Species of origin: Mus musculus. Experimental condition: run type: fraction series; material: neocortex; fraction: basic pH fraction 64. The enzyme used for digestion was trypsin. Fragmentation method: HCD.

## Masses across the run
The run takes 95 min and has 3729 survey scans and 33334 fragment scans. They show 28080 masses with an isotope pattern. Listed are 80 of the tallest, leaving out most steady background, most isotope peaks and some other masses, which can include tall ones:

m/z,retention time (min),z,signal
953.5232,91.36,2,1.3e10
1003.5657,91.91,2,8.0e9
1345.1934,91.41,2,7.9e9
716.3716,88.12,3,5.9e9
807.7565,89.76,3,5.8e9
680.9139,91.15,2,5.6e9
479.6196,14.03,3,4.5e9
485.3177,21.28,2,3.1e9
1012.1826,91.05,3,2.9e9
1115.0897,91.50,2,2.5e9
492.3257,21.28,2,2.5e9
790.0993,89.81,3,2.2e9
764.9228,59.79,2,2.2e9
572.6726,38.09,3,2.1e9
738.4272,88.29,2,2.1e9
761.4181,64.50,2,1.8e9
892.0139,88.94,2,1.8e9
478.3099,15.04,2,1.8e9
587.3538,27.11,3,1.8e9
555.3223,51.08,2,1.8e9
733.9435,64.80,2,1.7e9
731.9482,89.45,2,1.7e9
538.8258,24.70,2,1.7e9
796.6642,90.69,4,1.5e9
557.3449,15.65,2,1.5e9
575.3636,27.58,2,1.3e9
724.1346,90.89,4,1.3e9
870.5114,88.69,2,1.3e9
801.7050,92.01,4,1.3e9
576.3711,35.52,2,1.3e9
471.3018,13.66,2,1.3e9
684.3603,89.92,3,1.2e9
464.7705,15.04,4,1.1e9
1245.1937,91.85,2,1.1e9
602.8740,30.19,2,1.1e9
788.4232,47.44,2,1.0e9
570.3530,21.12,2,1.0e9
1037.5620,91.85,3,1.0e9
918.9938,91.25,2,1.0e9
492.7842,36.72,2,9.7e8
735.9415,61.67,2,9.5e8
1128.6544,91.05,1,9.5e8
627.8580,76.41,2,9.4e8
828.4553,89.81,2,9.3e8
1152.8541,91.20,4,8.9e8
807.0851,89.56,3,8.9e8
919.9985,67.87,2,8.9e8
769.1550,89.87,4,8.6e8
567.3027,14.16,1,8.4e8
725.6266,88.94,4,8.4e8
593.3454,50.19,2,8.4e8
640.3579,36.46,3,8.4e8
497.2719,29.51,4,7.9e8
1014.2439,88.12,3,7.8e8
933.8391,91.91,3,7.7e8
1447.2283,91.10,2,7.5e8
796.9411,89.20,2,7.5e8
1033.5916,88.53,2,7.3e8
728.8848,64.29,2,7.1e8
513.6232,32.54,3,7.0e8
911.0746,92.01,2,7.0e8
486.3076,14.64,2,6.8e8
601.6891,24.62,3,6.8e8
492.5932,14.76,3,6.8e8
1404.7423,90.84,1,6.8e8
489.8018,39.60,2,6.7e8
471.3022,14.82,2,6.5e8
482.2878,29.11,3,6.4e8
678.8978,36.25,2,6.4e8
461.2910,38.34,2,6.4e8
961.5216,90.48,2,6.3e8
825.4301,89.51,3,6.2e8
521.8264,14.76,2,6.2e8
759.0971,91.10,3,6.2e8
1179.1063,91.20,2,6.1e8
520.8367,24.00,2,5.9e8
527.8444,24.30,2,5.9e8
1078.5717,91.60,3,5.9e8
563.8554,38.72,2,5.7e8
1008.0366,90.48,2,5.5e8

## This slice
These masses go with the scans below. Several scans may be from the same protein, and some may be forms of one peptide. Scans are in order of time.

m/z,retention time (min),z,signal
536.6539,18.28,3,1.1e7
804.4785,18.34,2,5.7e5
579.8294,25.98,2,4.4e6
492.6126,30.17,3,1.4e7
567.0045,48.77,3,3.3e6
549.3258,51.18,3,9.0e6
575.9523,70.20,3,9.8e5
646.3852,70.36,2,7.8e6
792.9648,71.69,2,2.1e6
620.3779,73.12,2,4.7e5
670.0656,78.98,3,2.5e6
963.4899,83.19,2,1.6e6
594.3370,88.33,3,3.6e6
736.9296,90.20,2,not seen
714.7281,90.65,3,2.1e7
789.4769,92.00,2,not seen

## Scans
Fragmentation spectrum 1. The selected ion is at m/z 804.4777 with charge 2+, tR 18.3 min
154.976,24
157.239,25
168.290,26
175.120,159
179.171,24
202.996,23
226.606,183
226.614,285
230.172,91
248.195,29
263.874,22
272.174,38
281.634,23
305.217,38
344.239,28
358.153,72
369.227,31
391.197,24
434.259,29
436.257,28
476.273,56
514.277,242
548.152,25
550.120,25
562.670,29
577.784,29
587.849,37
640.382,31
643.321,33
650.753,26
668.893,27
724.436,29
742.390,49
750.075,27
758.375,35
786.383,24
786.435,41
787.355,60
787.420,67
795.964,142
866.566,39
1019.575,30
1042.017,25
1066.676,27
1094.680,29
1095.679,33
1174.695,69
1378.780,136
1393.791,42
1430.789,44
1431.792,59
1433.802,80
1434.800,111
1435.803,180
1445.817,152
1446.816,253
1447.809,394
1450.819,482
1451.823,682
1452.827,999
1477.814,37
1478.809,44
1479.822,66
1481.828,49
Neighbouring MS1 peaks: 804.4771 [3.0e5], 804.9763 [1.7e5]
ID: (+304.21)-EK(+304.21)VEGGAGPR
Confidence: almost certain
Peak labels: y1 = 175.120 | y2 = 272.174 | y6 = 514.277 | y7 = 643.321 | y8 = 742.390 | y9 = 1174.695 | y9++ = 587.849 | b1 = 434.259 | b2 = 866.566 | b4 = 1094.680 | b7++ = 640.382 | b8++ = 668.893 | a4 = 1066.676 | precursor-NH3++ = 795.964 | tag ion = 305.217 | b4 isotope = 1095.679

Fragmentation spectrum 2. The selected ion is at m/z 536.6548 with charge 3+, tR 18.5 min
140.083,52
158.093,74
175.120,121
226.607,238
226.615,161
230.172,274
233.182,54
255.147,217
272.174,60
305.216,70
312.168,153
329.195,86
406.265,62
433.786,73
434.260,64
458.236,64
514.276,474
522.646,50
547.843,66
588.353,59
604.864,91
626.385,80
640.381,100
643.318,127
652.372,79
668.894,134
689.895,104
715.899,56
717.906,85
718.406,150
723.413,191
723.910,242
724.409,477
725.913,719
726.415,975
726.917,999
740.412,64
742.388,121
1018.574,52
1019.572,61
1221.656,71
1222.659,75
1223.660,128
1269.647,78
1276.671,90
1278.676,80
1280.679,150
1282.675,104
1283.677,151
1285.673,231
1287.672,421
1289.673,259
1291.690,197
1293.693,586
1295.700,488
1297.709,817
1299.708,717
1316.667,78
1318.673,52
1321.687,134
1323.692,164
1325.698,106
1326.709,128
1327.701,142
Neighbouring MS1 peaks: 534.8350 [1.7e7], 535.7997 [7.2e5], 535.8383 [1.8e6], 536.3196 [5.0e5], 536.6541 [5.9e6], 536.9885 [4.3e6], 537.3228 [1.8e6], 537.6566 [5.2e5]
The same neutral mass as scan 1, at another charge and at about the same time. The peaks in common include scan 1's b1, b7++, b8++, y1, y2, y6, y7 and y8.
ID: (+304.21)-EK(+304.21)VEGGAGPR
Confidence: almost certain
Peak labels: y1 = 175.120 | y2 = 272.174 | y3 = 329.195 | y6 = 514.276 | y7 = 643.318 | y8 = 742.388 | b1 = 434.260 | b2++ = 433.786 | b4++ = 547.843 | b6++ = 604.864 | b7++ = 640.381 | b8++ = 668.894 | y1-NH3 = 158.093 | y2-NH3 = 255.147 | y3-NH3 = 312.168 | a1 = 406.265 | tag ion = 305.216

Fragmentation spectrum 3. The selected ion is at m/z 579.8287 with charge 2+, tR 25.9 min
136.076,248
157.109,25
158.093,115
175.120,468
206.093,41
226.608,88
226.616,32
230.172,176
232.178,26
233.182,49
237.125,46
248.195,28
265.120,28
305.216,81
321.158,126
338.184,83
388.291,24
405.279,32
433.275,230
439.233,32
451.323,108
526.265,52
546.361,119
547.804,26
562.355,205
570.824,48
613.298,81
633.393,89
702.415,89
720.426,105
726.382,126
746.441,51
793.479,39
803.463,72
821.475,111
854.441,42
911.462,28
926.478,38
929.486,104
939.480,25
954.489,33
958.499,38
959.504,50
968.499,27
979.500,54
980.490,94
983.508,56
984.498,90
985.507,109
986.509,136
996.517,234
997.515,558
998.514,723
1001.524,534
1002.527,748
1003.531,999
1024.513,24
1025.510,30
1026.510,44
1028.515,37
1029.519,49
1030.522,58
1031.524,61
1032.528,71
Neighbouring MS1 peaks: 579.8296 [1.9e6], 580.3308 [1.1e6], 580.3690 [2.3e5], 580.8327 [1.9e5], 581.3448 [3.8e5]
ID: (+304.21)-QLSSTYR
Confidence: almost certain
Peak labels: y1 = 175.120 | y2 = 338.184 | y3 = 439.233 | y4 = 526.265 | y5 = 613.298 | y6 = 726.382 | b1 = 433.275 | b2 = 546.361 | b3 = 633.393 | b4 = 720.426 | b5 = 821.475 | y1-H2O = 157.109 | y1-NH3 = 158.093 | y2-NH3 = 321.158 | b4-H2O = 702.415 | b5-H2O = 803.463 | a1 = 405.279 | a5 = 793.479 | precursor-H2O++ = 570.824 | Y immonium = 136.076 | tag ion = 305.216

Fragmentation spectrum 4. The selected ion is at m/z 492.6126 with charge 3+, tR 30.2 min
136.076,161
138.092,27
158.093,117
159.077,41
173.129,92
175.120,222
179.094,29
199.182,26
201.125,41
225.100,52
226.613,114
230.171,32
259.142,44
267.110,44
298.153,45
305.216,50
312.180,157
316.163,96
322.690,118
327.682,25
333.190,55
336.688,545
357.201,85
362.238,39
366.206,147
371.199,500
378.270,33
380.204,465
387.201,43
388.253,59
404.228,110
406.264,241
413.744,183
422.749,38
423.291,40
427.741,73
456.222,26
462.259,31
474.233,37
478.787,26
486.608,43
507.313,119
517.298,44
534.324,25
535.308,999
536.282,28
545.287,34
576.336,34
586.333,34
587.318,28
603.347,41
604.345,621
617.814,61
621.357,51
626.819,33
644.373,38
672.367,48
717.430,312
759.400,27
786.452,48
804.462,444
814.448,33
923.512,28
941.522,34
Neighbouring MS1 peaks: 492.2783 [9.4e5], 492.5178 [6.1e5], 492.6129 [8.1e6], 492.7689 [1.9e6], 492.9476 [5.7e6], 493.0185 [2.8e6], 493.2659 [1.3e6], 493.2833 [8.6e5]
ID: (+304.21)-TEHSLLSAGTR
Confidence: almost certain
Peak labels: y1 = 175.120 | y3 = 333.190 | y4 = 404.228 | y6 = 604.345 | y7 = 717.430 | y8 = 804.462 | y9 = 941.522 | b1 = 406.264 | b2 = 535.308 | b3 = 672.367 | b3++ = 336.688 | b4 = 759.400 | b4++ = 380.204 | y1-NH3 = 158.093 | y2-NH3 = 259.142 | y3-NH3 = 316.163 | y4-NH3 = 387.201 | y5-NH3 = 474.233 | y6-H2O = 586.333 | y6-NH3 = 587.318 | y8-H2O = 786.452 | y9-H2O = 923.512 | y9-H2O++ = 462.259 | b2-H2O = 517.298 | b3-H2O++ = 327.682 | b4-H2O++ = 371.199 | b5-H2O++ = 427.741 | a1 = 378.270 | a2 = 507.313 | a3 = 644.373 | precursor-H2O+++ = 486.608 | internal-SA = 159.077 | internal-SL-CO = 173.129 | internal-SL = 201.125 | internal-HS = 225.100 | internal-EH = 267.110 | tag ion = 305.216

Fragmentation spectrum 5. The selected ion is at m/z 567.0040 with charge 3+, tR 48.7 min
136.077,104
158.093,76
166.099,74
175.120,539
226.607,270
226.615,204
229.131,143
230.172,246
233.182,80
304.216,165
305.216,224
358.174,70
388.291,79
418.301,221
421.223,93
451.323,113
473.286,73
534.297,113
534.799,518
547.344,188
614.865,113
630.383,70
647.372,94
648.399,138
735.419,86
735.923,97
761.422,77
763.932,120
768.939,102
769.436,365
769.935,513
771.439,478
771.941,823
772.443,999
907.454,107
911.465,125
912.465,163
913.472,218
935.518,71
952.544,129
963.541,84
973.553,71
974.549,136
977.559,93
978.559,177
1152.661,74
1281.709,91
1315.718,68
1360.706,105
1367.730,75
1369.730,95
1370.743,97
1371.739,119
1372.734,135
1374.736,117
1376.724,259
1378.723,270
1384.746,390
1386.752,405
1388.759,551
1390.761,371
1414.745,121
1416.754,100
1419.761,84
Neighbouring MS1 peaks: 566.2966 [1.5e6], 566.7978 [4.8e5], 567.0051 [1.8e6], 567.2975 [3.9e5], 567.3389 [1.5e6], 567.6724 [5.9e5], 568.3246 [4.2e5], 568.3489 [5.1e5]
ID: (+304.21)-LETVSEEK(+304.21)R
Confidence: highly likely
Peak labels: y1 = 175.120 | y2++ = 304.216 | y5 = 952.544 | y7 = 1152.661 | y8 = 1281.709 | b1 = 418.301 | b2 = 547.344 | b3 = 648.399 | b6 = 963.541 | y1-NH3 = 158.093 | y5-NH3 = 935.518 | b3-H2O = 630.383 | tag ion = 305.216

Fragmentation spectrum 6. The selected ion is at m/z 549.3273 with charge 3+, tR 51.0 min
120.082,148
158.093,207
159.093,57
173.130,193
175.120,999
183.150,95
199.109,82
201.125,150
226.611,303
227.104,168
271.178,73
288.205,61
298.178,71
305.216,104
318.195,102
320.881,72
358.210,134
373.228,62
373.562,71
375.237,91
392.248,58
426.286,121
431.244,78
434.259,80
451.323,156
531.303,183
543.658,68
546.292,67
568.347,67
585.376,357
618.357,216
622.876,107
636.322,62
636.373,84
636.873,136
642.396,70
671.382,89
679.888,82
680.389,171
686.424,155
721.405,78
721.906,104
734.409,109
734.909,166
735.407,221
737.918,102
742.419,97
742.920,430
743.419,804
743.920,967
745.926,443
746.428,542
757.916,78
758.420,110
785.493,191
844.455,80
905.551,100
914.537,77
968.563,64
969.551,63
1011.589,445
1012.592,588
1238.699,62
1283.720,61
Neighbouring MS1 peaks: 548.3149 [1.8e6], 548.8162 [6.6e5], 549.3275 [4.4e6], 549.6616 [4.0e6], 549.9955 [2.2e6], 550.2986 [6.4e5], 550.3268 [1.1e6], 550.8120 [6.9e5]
ID: (+304.21)-SSRPEVTPISLR
Confidence: almost certain
Peak labels: y1 = 175.120 | y2 = 288.205 | y3 = 375.237 | y5 = 585.376 | y6 = 686.424 | y7 = 785.493 | y8 = 914.537 | y9 = 1011.589 | b1 = 392.248 | b3++ = 318.195 | b5++ = 431.244 | b7++ = 531.303 | b9++ = 636.373 | b10++ = 679.888 | y1-NH3 = 158.093 | y2-NH3 = 271.178 | y3-NH3 = 358.210 | y5-NH3 = 568.347 | b3-NH3 = 618.357 | b5-NH3 = 844.455 | internal-VTP = 298.178 | tag ion = 305.216

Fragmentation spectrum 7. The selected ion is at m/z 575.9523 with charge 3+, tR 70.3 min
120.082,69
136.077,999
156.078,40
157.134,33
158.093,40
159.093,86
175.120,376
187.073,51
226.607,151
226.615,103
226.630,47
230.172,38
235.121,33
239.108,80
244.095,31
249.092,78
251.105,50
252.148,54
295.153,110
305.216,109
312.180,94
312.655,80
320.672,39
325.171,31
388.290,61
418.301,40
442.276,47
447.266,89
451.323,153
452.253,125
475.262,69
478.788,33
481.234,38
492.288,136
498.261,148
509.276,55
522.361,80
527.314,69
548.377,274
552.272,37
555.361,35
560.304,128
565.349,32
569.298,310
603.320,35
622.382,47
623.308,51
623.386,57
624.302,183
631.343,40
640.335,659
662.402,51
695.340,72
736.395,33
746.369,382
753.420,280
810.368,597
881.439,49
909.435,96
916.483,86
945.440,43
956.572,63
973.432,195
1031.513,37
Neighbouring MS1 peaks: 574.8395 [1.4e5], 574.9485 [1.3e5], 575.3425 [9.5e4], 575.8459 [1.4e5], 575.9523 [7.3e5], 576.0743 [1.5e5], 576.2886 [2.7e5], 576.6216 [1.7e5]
ID: (+304.21)-M(+15.99)GDADYLAAWHR
Confidence: almost certain
Peak labels: y1 = 175.120 | y2 = 312.180 | y3 = 498.261 | y4 = 569.298 | y5 = 640.335 | y5++ = 320.672 | y6 = 753.420 | y7 = 916.483 | y8 = 1031.513 | b1 = 452.253 | b2 = 509.276 | b3 = 624.302 | b4 = 695.340 | b5 = 810.368 | b6 = 973.432 | y1-NH3 = 158.093 | y2-NH3 = 295.153 | y3-NH3 = 481.234 | y4-NH3 = 552.272 | y5-NH3 = 623.308 | y6-NH3 = 736.395 | b3-CH4SO = 560.304 | b4-CH4SO = 631.343 | b5-CH4SO = 746.369 | b6-CH4SO = 909.435 | a6 = 945.440 | internal-DA = 187.073 | internal-GDA = 244.095 | Y immonium = 136.077 | W immonium = 159.093 | tag ion = 305.216

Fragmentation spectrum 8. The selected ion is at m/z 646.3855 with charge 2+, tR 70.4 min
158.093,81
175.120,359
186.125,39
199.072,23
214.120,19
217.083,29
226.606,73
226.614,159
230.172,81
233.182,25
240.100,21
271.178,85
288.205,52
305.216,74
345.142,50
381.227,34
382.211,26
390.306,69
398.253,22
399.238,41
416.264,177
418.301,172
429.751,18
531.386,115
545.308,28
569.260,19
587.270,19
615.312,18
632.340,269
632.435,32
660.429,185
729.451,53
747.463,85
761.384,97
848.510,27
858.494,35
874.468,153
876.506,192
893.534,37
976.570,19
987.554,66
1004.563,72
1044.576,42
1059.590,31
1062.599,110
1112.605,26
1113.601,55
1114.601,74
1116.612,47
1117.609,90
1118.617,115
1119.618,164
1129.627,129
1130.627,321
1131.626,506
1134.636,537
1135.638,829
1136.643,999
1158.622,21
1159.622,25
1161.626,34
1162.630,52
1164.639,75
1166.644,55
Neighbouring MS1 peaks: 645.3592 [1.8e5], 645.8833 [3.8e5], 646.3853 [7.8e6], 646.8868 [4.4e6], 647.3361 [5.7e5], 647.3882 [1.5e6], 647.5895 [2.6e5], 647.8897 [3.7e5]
ID: (+304.21)-LLESEQLR
Confidence: almost certain
Peak labels: y1 = 175.120 | y2 = 288.205 | y3 = 416.264 | y4 = 545.308 | y5 = 632.340 | y6 = 761.384 | y7 = 874.468 | b1 = 418.301 | b2 = 531.386 | b3 = 660.429 | b4 = 747.463 | b5 = 876.506 | b6 = 1004.563 | y1-NH3 = 158.093 | y2-NH3 = 271.178 | y3-H2O = 398.253 | y3-NH3 = 399.238 | y5-NH3 = 615.312 | b4-H2O = 729.451 | b5-H2O = 858.494 | a1 = 390.306 | a3 = 632.435 | a5 = 848.510 | a6 = 976.570 | internal-SEQ = 345.142 | tag ion = 305.216

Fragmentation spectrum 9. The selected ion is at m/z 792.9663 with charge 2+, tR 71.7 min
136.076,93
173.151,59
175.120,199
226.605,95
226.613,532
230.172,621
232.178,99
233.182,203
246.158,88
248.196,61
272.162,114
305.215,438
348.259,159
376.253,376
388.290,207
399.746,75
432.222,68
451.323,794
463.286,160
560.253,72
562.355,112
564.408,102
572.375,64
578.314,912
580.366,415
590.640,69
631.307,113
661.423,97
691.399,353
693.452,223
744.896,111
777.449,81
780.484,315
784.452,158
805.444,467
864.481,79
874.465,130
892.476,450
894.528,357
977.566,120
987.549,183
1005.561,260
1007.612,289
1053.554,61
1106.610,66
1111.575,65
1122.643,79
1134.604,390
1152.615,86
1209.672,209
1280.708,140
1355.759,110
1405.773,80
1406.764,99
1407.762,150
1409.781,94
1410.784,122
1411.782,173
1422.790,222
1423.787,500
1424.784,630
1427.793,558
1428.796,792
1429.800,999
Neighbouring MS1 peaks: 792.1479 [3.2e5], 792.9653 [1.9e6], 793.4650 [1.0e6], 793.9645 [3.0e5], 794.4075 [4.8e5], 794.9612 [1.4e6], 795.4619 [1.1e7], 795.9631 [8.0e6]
ID: (+304.21)-ASDLNSLEK(+304.21)
Confidence: almost certain
Peak labels: y1 = 451.323 | y2 = 580.366 | y3 = 693.452 | y4 = 780.484 | y5 = 894.528 | y6 = 1007.612 | y7 = 1122.643 | y8 = 1209.672 | b1 = 376.253 | b2 = 463.286 | b3 = 578.314 | b4 = 691.399 | b5 = 805.444 | b6 = 892.476 | b7 = 1005.561 | b8 = 1134.604 | y2-H2O = 562.355 | b6-H2O = 874.465 | b7-H2O = 987.549 | a1 = 348.259 | a5 = 777.449 | a6 = 864.481 | a7 = 977.566 | a8 = 1106.610 | precursor-NH3++ = 784.452 | tag ion = 305.215

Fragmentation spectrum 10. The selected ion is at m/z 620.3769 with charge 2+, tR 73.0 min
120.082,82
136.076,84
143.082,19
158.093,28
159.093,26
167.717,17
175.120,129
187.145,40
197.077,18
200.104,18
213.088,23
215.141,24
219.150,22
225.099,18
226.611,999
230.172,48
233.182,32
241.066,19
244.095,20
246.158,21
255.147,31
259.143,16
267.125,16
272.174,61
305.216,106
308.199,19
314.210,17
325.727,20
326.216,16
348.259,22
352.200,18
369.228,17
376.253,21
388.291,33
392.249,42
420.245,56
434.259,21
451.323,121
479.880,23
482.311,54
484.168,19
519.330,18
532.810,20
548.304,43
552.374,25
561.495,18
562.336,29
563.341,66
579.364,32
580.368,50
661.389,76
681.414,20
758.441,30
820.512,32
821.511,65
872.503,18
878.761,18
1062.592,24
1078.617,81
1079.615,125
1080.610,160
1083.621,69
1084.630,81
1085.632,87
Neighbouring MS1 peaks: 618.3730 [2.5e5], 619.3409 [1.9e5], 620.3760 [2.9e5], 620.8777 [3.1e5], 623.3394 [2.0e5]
ID: (+304.21)-DQLPPLPR
Confidence: almost certain
Peak labels: y1 = 175.120 | y2 = 272.174 | y4 = 482.311 | y5 = 579.364 | y7 = 820.512 | b1 = 420.245 | b2 = 548.304 | b3 = 661.389 | b4 = 758.441 | y1-NH3 = 158.093 | y2-NH3 = 255.147 | y5-NH3 = 562.336 | a1 = 392.249 | tag ion = 305.216

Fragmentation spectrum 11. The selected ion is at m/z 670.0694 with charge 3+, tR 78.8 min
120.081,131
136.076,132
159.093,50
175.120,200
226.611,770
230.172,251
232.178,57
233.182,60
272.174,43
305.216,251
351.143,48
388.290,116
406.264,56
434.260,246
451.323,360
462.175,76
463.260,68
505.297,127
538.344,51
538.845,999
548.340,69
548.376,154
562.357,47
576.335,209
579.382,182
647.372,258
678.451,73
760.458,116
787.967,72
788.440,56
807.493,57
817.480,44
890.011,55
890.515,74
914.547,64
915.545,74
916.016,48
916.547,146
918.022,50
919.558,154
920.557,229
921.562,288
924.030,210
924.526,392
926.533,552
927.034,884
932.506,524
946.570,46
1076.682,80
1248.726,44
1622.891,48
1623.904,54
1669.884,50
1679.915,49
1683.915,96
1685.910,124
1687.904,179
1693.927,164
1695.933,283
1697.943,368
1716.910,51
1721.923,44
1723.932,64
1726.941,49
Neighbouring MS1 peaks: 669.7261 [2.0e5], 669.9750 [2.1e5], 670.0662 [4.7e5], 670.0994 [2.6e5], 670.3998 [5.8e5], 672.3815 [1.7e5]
ID: (+304.21)-EAAALGDIREVQK(+304.21)
Confidence: highly likely
Peak labels: y1 = 451.323 | y2 = 579.382 | y3 = 678.451 | y4 = 807.493 | y6 = 1076.682 | y6++ = 538.845 | y8 = 1248.726 | y12++ = 787.967 | b1 = 434.260 | b2 = 505.297 | b3 = 576.335 | b4 = 647.372 | b5 = 760.458 | b6 = 817.480 | b7 = 932.506 | y2-NH3 = 562.357 | y5-NH3 = 946.570 | a1 = 406.264 | a3 = 548.340 | tag ion = 305.216

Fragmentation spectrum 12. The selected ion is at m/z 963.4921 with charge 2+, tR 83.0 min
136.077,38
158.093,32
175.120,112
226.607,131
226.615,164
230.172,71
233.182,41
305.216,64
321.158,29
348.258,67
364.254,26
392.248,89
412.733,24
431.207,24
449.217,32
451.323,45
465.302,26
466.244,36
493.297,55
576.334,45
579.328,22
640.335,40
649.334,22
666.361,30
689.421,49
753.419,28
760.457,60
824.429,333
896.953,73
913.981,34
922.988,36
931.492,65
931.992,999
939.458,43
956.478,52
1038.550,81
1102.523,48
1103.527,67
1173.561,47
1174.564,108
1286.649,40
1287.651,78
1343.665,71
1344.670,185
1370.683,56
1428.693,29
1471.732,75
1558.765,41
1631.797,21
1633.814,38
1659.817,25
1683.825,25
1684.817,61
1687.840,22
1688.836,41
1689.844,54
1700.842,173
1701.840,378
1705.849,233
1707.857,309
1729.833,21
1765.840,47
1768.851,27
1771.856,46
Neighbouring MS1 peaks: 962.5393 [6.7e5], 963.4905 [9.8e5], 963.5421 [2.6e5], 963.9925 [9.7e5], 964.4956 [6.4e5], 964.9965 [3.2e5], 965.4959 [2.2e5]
ID: (+304.21)-STM(+15.99)LAYDASSIQYR
Confidence: almost certain
Peak labels: y1 = 175.120 | y3 = 466.244 | y4 = 579.328 | y5 = 666.361 | y7 = 824.429 | y8 = 939.458 | y9 = 1102.523 | y10 = 1173.561 | y11 = 1286.649 | b1 = 392.248 | b2 = 493.297 | b3 = 640.335 | b4 = 753.419 | y1-NH3 = 158.093 | y2-NH3 = 321.158 | y3-NH3 = 449.217 | y5-NH3 = 649.334 | b3-CH4SO = 576.334 | b4-CH4SO = 689.421 | b5-CH4SO = 760.457 | b7-CH4SO = 1038.550 | a1 = 364.254 | a2 = 465.302 | precursor-CH4SO++ = 931.492 | Y immonium = 136.077 | tag ion = 305.216

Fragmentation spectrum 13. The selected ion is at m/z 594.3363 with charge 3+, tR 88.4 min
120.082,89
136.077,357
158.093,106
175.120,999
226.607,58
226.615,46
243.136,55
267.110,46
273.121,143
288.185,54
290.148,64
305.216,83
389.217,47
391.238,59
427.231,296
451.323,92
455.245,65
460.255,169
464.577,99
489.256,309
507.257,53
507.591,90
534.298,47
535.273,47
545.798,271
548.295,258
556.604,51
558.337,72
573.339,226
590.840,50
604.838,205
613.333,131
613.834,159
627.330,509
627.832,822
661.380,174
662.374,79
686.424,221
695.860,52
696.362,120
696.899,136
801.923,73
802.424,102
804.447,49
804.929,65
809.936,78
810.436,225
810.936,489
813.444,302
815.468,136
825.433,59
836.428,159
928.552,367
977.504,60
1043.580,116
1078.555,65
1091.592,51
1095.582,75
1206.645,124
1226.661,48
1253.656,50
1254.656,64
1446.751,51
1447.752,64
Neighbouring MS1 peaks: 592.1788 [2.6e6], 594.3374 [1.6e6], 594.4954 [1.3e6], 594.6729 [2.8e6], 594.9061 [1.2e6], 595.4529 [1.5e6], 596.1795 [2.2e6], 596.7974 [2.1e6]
ID: (+304.21)-NRYDLEILAVDR
Confidence: almost certain
Peak labels: y1 = 175.120 | y2 = 290.148 | y3 = 389.217 | y4 = 460.255 | y5 = 573.339 | y6 = 686.424 | y7 = 815.468 | y8 = 928.552 | y9 = 1043.580 | y10 = 1206.645 | b2++ = 288.185 | b4++ = 427.231 | b6 = 1095.582 | b6++ = 548.295 | b7++ = 604.838 | b8++ = 661.380 | b9++ = 696.899 | y1-NH3 = 158.093 | y2-NH3 = 273.121 | b2-NH3 = 558.337 | b4-NH3 = 836.428 | b6-NH3 = 1078.555 | internal-LE = 243.136 | Y immonium = 136.077 | tag ion = 305.216

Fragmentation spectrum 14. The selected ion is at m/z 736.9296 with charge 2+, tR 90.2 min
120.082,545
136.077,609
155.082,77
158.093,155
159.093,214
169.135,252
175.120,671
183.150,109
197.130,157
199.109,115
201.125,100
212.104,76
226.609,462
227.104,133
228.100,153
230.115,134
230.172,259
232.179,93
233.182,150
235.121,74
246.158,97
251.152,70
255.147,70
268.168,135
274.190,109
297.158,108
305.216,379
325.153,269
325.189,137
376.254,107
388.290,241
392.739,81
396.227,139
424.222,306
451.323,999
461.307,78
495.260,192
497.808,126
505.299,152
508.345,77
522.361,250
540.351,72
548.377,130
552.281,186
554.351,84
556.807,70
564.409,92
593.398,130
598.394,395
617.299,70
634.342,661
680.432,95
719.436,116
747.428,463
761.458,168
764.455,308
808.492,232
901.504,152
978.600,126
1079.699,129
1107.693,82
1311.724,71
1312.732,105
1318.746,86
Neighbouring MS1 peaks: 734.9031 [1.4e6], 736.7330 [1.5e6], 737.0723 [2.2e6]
ID: (+42.01)-ANPVAGIAGSAAK(+304.21)
Confidence: almost certain
Peak labels: y1 = 451.323 | y2 = 522.361 | y3 = 593.398 | y4 = 680.432 | y6 = 808.492 | y8 = 978.600 | b2 = 228.100 | b3 = 325.153 | b4 = 424.222 | b5 = 495.260 | b6 = 552.281 | y5-H2O = 719.436 | a3 = 297.158 | a4 = 396.227 | internal-SAA-H2O = 212.104 | internal-SAA = 230.115 | internal-PVA = 268.168 | internal-PVAG = 325.189 | tag ion = 305.216

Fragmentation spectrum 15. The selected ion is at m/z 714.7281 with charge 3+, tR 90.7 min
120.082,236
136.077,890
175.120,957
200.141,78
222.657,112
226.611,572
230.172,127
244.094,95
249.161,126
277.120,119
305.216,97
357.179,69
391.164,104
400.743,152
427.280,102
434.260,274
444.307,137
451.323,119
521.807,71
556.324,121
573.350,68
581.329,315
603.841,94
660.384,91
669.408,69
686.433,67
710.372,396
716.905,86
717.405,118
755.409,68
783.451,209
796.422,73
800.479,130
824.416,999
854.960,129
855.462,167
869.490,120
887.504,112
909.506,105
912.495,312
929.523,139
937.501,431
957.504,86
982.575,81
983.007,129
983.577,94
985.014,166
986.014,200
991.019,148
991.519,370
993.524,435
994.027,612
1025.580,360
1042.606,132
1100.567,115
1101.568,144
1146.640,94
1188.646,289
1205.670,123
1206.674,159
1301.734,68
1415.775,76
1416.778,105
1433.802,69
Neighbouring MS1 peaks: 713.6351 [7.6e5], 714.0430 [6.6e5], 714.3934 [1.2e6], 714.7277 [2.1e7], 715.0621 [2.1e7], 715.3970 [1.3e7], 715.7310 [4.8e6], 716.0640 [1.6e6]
ID: (+304.21)-EFENLYIENLELRR
Confidence: almost certain
Peak labels: y1 = 175.120 | y3 = 444.307 | y3++ = 222.657 | y4 = 573.350 | y5 = 686.433 | y6 = 800.479 | y6++ = 400.743 | y7 = 929.523 | y8 = 1042.606 | y8++ = 521.807 | y9 = 1205.670 | y11++ = 716.905 | y13++ = 854.960 | b1 = 434.260 | b2 = 581.329 | b3 = 710.372 | b4 = 824.416 | b5 = 937.501 | b6 = 1100.567 | y3-NH3 = 427.280 | y4-NH3 = 556.324 | y5-NH3 = 669.408 | y6-NH3 = 783.451 | y7-NH3 = 912.495 | y8-NH3 = 1025.580 | y9-NH3 = 1188.646 | y10-NH3 = 1301.734 | y11-NH3 = 1415.775 | a4 = 796.422 | a5 = 909.506 | internal-EN = 244.094 | internal-FE = 277.120 | internal-ENL = 357.179 | internal-FEN = 391.164 | F immonium = 120.082 | Y immonium = 136.077 | tag ion = 305.216 | y11++ isotope = 717.405 | y13++ isotope = 855.462 | b6 isotope = 1101.568 | y9 isotope = 1206.674 | y11-NH3 isotope = 1416.778

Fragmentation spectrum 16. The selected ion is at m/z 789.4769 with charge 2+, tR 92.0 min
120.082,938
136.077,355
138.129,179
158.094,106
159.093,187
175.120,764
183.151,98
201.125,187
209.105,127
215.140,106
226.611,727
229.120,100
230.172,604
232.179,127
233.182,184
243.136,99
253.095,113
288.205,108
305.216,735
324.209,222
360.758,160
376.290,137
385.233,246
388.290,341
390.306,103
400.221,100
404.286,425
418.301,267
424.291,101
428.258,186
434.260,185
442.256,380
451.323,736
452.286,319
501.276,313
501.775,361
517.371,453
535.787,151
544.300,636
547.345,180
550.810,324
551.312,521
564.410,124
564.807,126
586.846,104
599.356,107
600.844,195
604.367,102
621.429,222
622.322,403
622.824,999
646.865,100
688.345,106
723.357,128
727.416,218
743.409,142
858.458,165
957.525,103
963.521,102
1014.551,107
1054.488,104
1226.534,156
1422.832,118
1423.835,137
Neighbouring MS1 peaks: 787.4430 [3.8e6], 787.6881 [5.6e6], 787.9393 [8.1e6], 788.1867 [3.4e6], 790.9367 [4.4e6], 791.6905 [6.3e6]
ID: (+304.21)-FFQMVGLK(+304.21)
Confidence: almost certain
Peak labels: y1 = 451.323 | y2 = 564.410 | y3 = 621.429 | b1 = 452.286 | b2 = 599.356 | b3 = 727.416 | b4 = 858.458 | b5 = 957.525 | b6 = 1014.551 | a1 = 424.291 | F immonium = 120.082 | tag ion = 305.216

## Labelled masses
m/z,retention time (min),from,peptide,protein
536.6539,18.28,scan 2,(+304.21)-EK(+304.21)VEGGAGPR,Madd
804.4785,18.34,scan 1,(+304.21)-EK(+304.21)VEGGAGPR,Madd
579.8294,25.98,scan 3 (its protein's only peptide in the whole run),(+304.21)-QLSSTYR,Bace1 (rests on one peptide)
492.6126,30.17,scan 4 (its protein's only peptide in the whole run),(+304.21)-TEHSLLSAGTR,Trappc10 (rests on one peptide)
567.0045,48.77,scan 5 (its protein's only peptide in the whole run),(+304.21)-LETVSEEK(+304.21)R,Ogfod2 (rests on one peptide)
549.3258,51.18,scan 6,(+304.21)-SSRPEVTPISLR,Gas2l1
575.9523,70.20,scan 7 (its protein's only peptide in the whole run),(+304.21)-M(+15.99)GDADYLAAWHR,Hdac6 (rests on one peptide)
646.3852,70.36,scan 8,(+304.21)-LLESEQLR,Madd
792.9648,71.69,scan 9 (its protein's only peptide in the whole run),(+304.21)-ASDLNSLEK(+304.21),Kics2 (rests on one peptide)
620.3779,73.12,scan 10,(+304.21)-DQLPPLPR,Gas2l1
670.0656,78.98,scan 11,(+304.21)-EAAALGDIREVQK(+304.21),Ankrd40
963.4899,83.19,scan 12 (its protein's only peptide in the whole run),(+304.21)-STM(+15.99)LAYDASSIQYR,Gabrb2 (rests on one peptide)
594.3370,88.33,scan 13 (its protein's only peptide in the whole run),(+304.21)-NRYDLEILAVDR,Fat3 (rests on one peptide)
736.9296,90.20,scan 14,(+42.01)-ANPVAGIAGSAAK(+304.21),Gas2l1
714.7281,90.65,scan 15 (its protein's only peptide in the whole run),(+304.21)-EFENLYIENLELRR,Wdr37 (rests on one peptide)
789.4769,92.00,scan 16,(+304.21)-FFQMVGLK(+304.21),Pvalb

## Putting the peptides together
- Scans 1, 2 and 8: 2 peptides of MAP kinase-activating death domain protein (Madd, Q80U28). These scans cover residues 107-116 and 968-975 of its 1577 residues.
- Scans 6, 10 and 14: 3 peptides of GAS2-like protein 1 (Gas2l1, Q8JZP9). These scans cover residues 2-14, 315-326 and 340-347 of its 678 residues.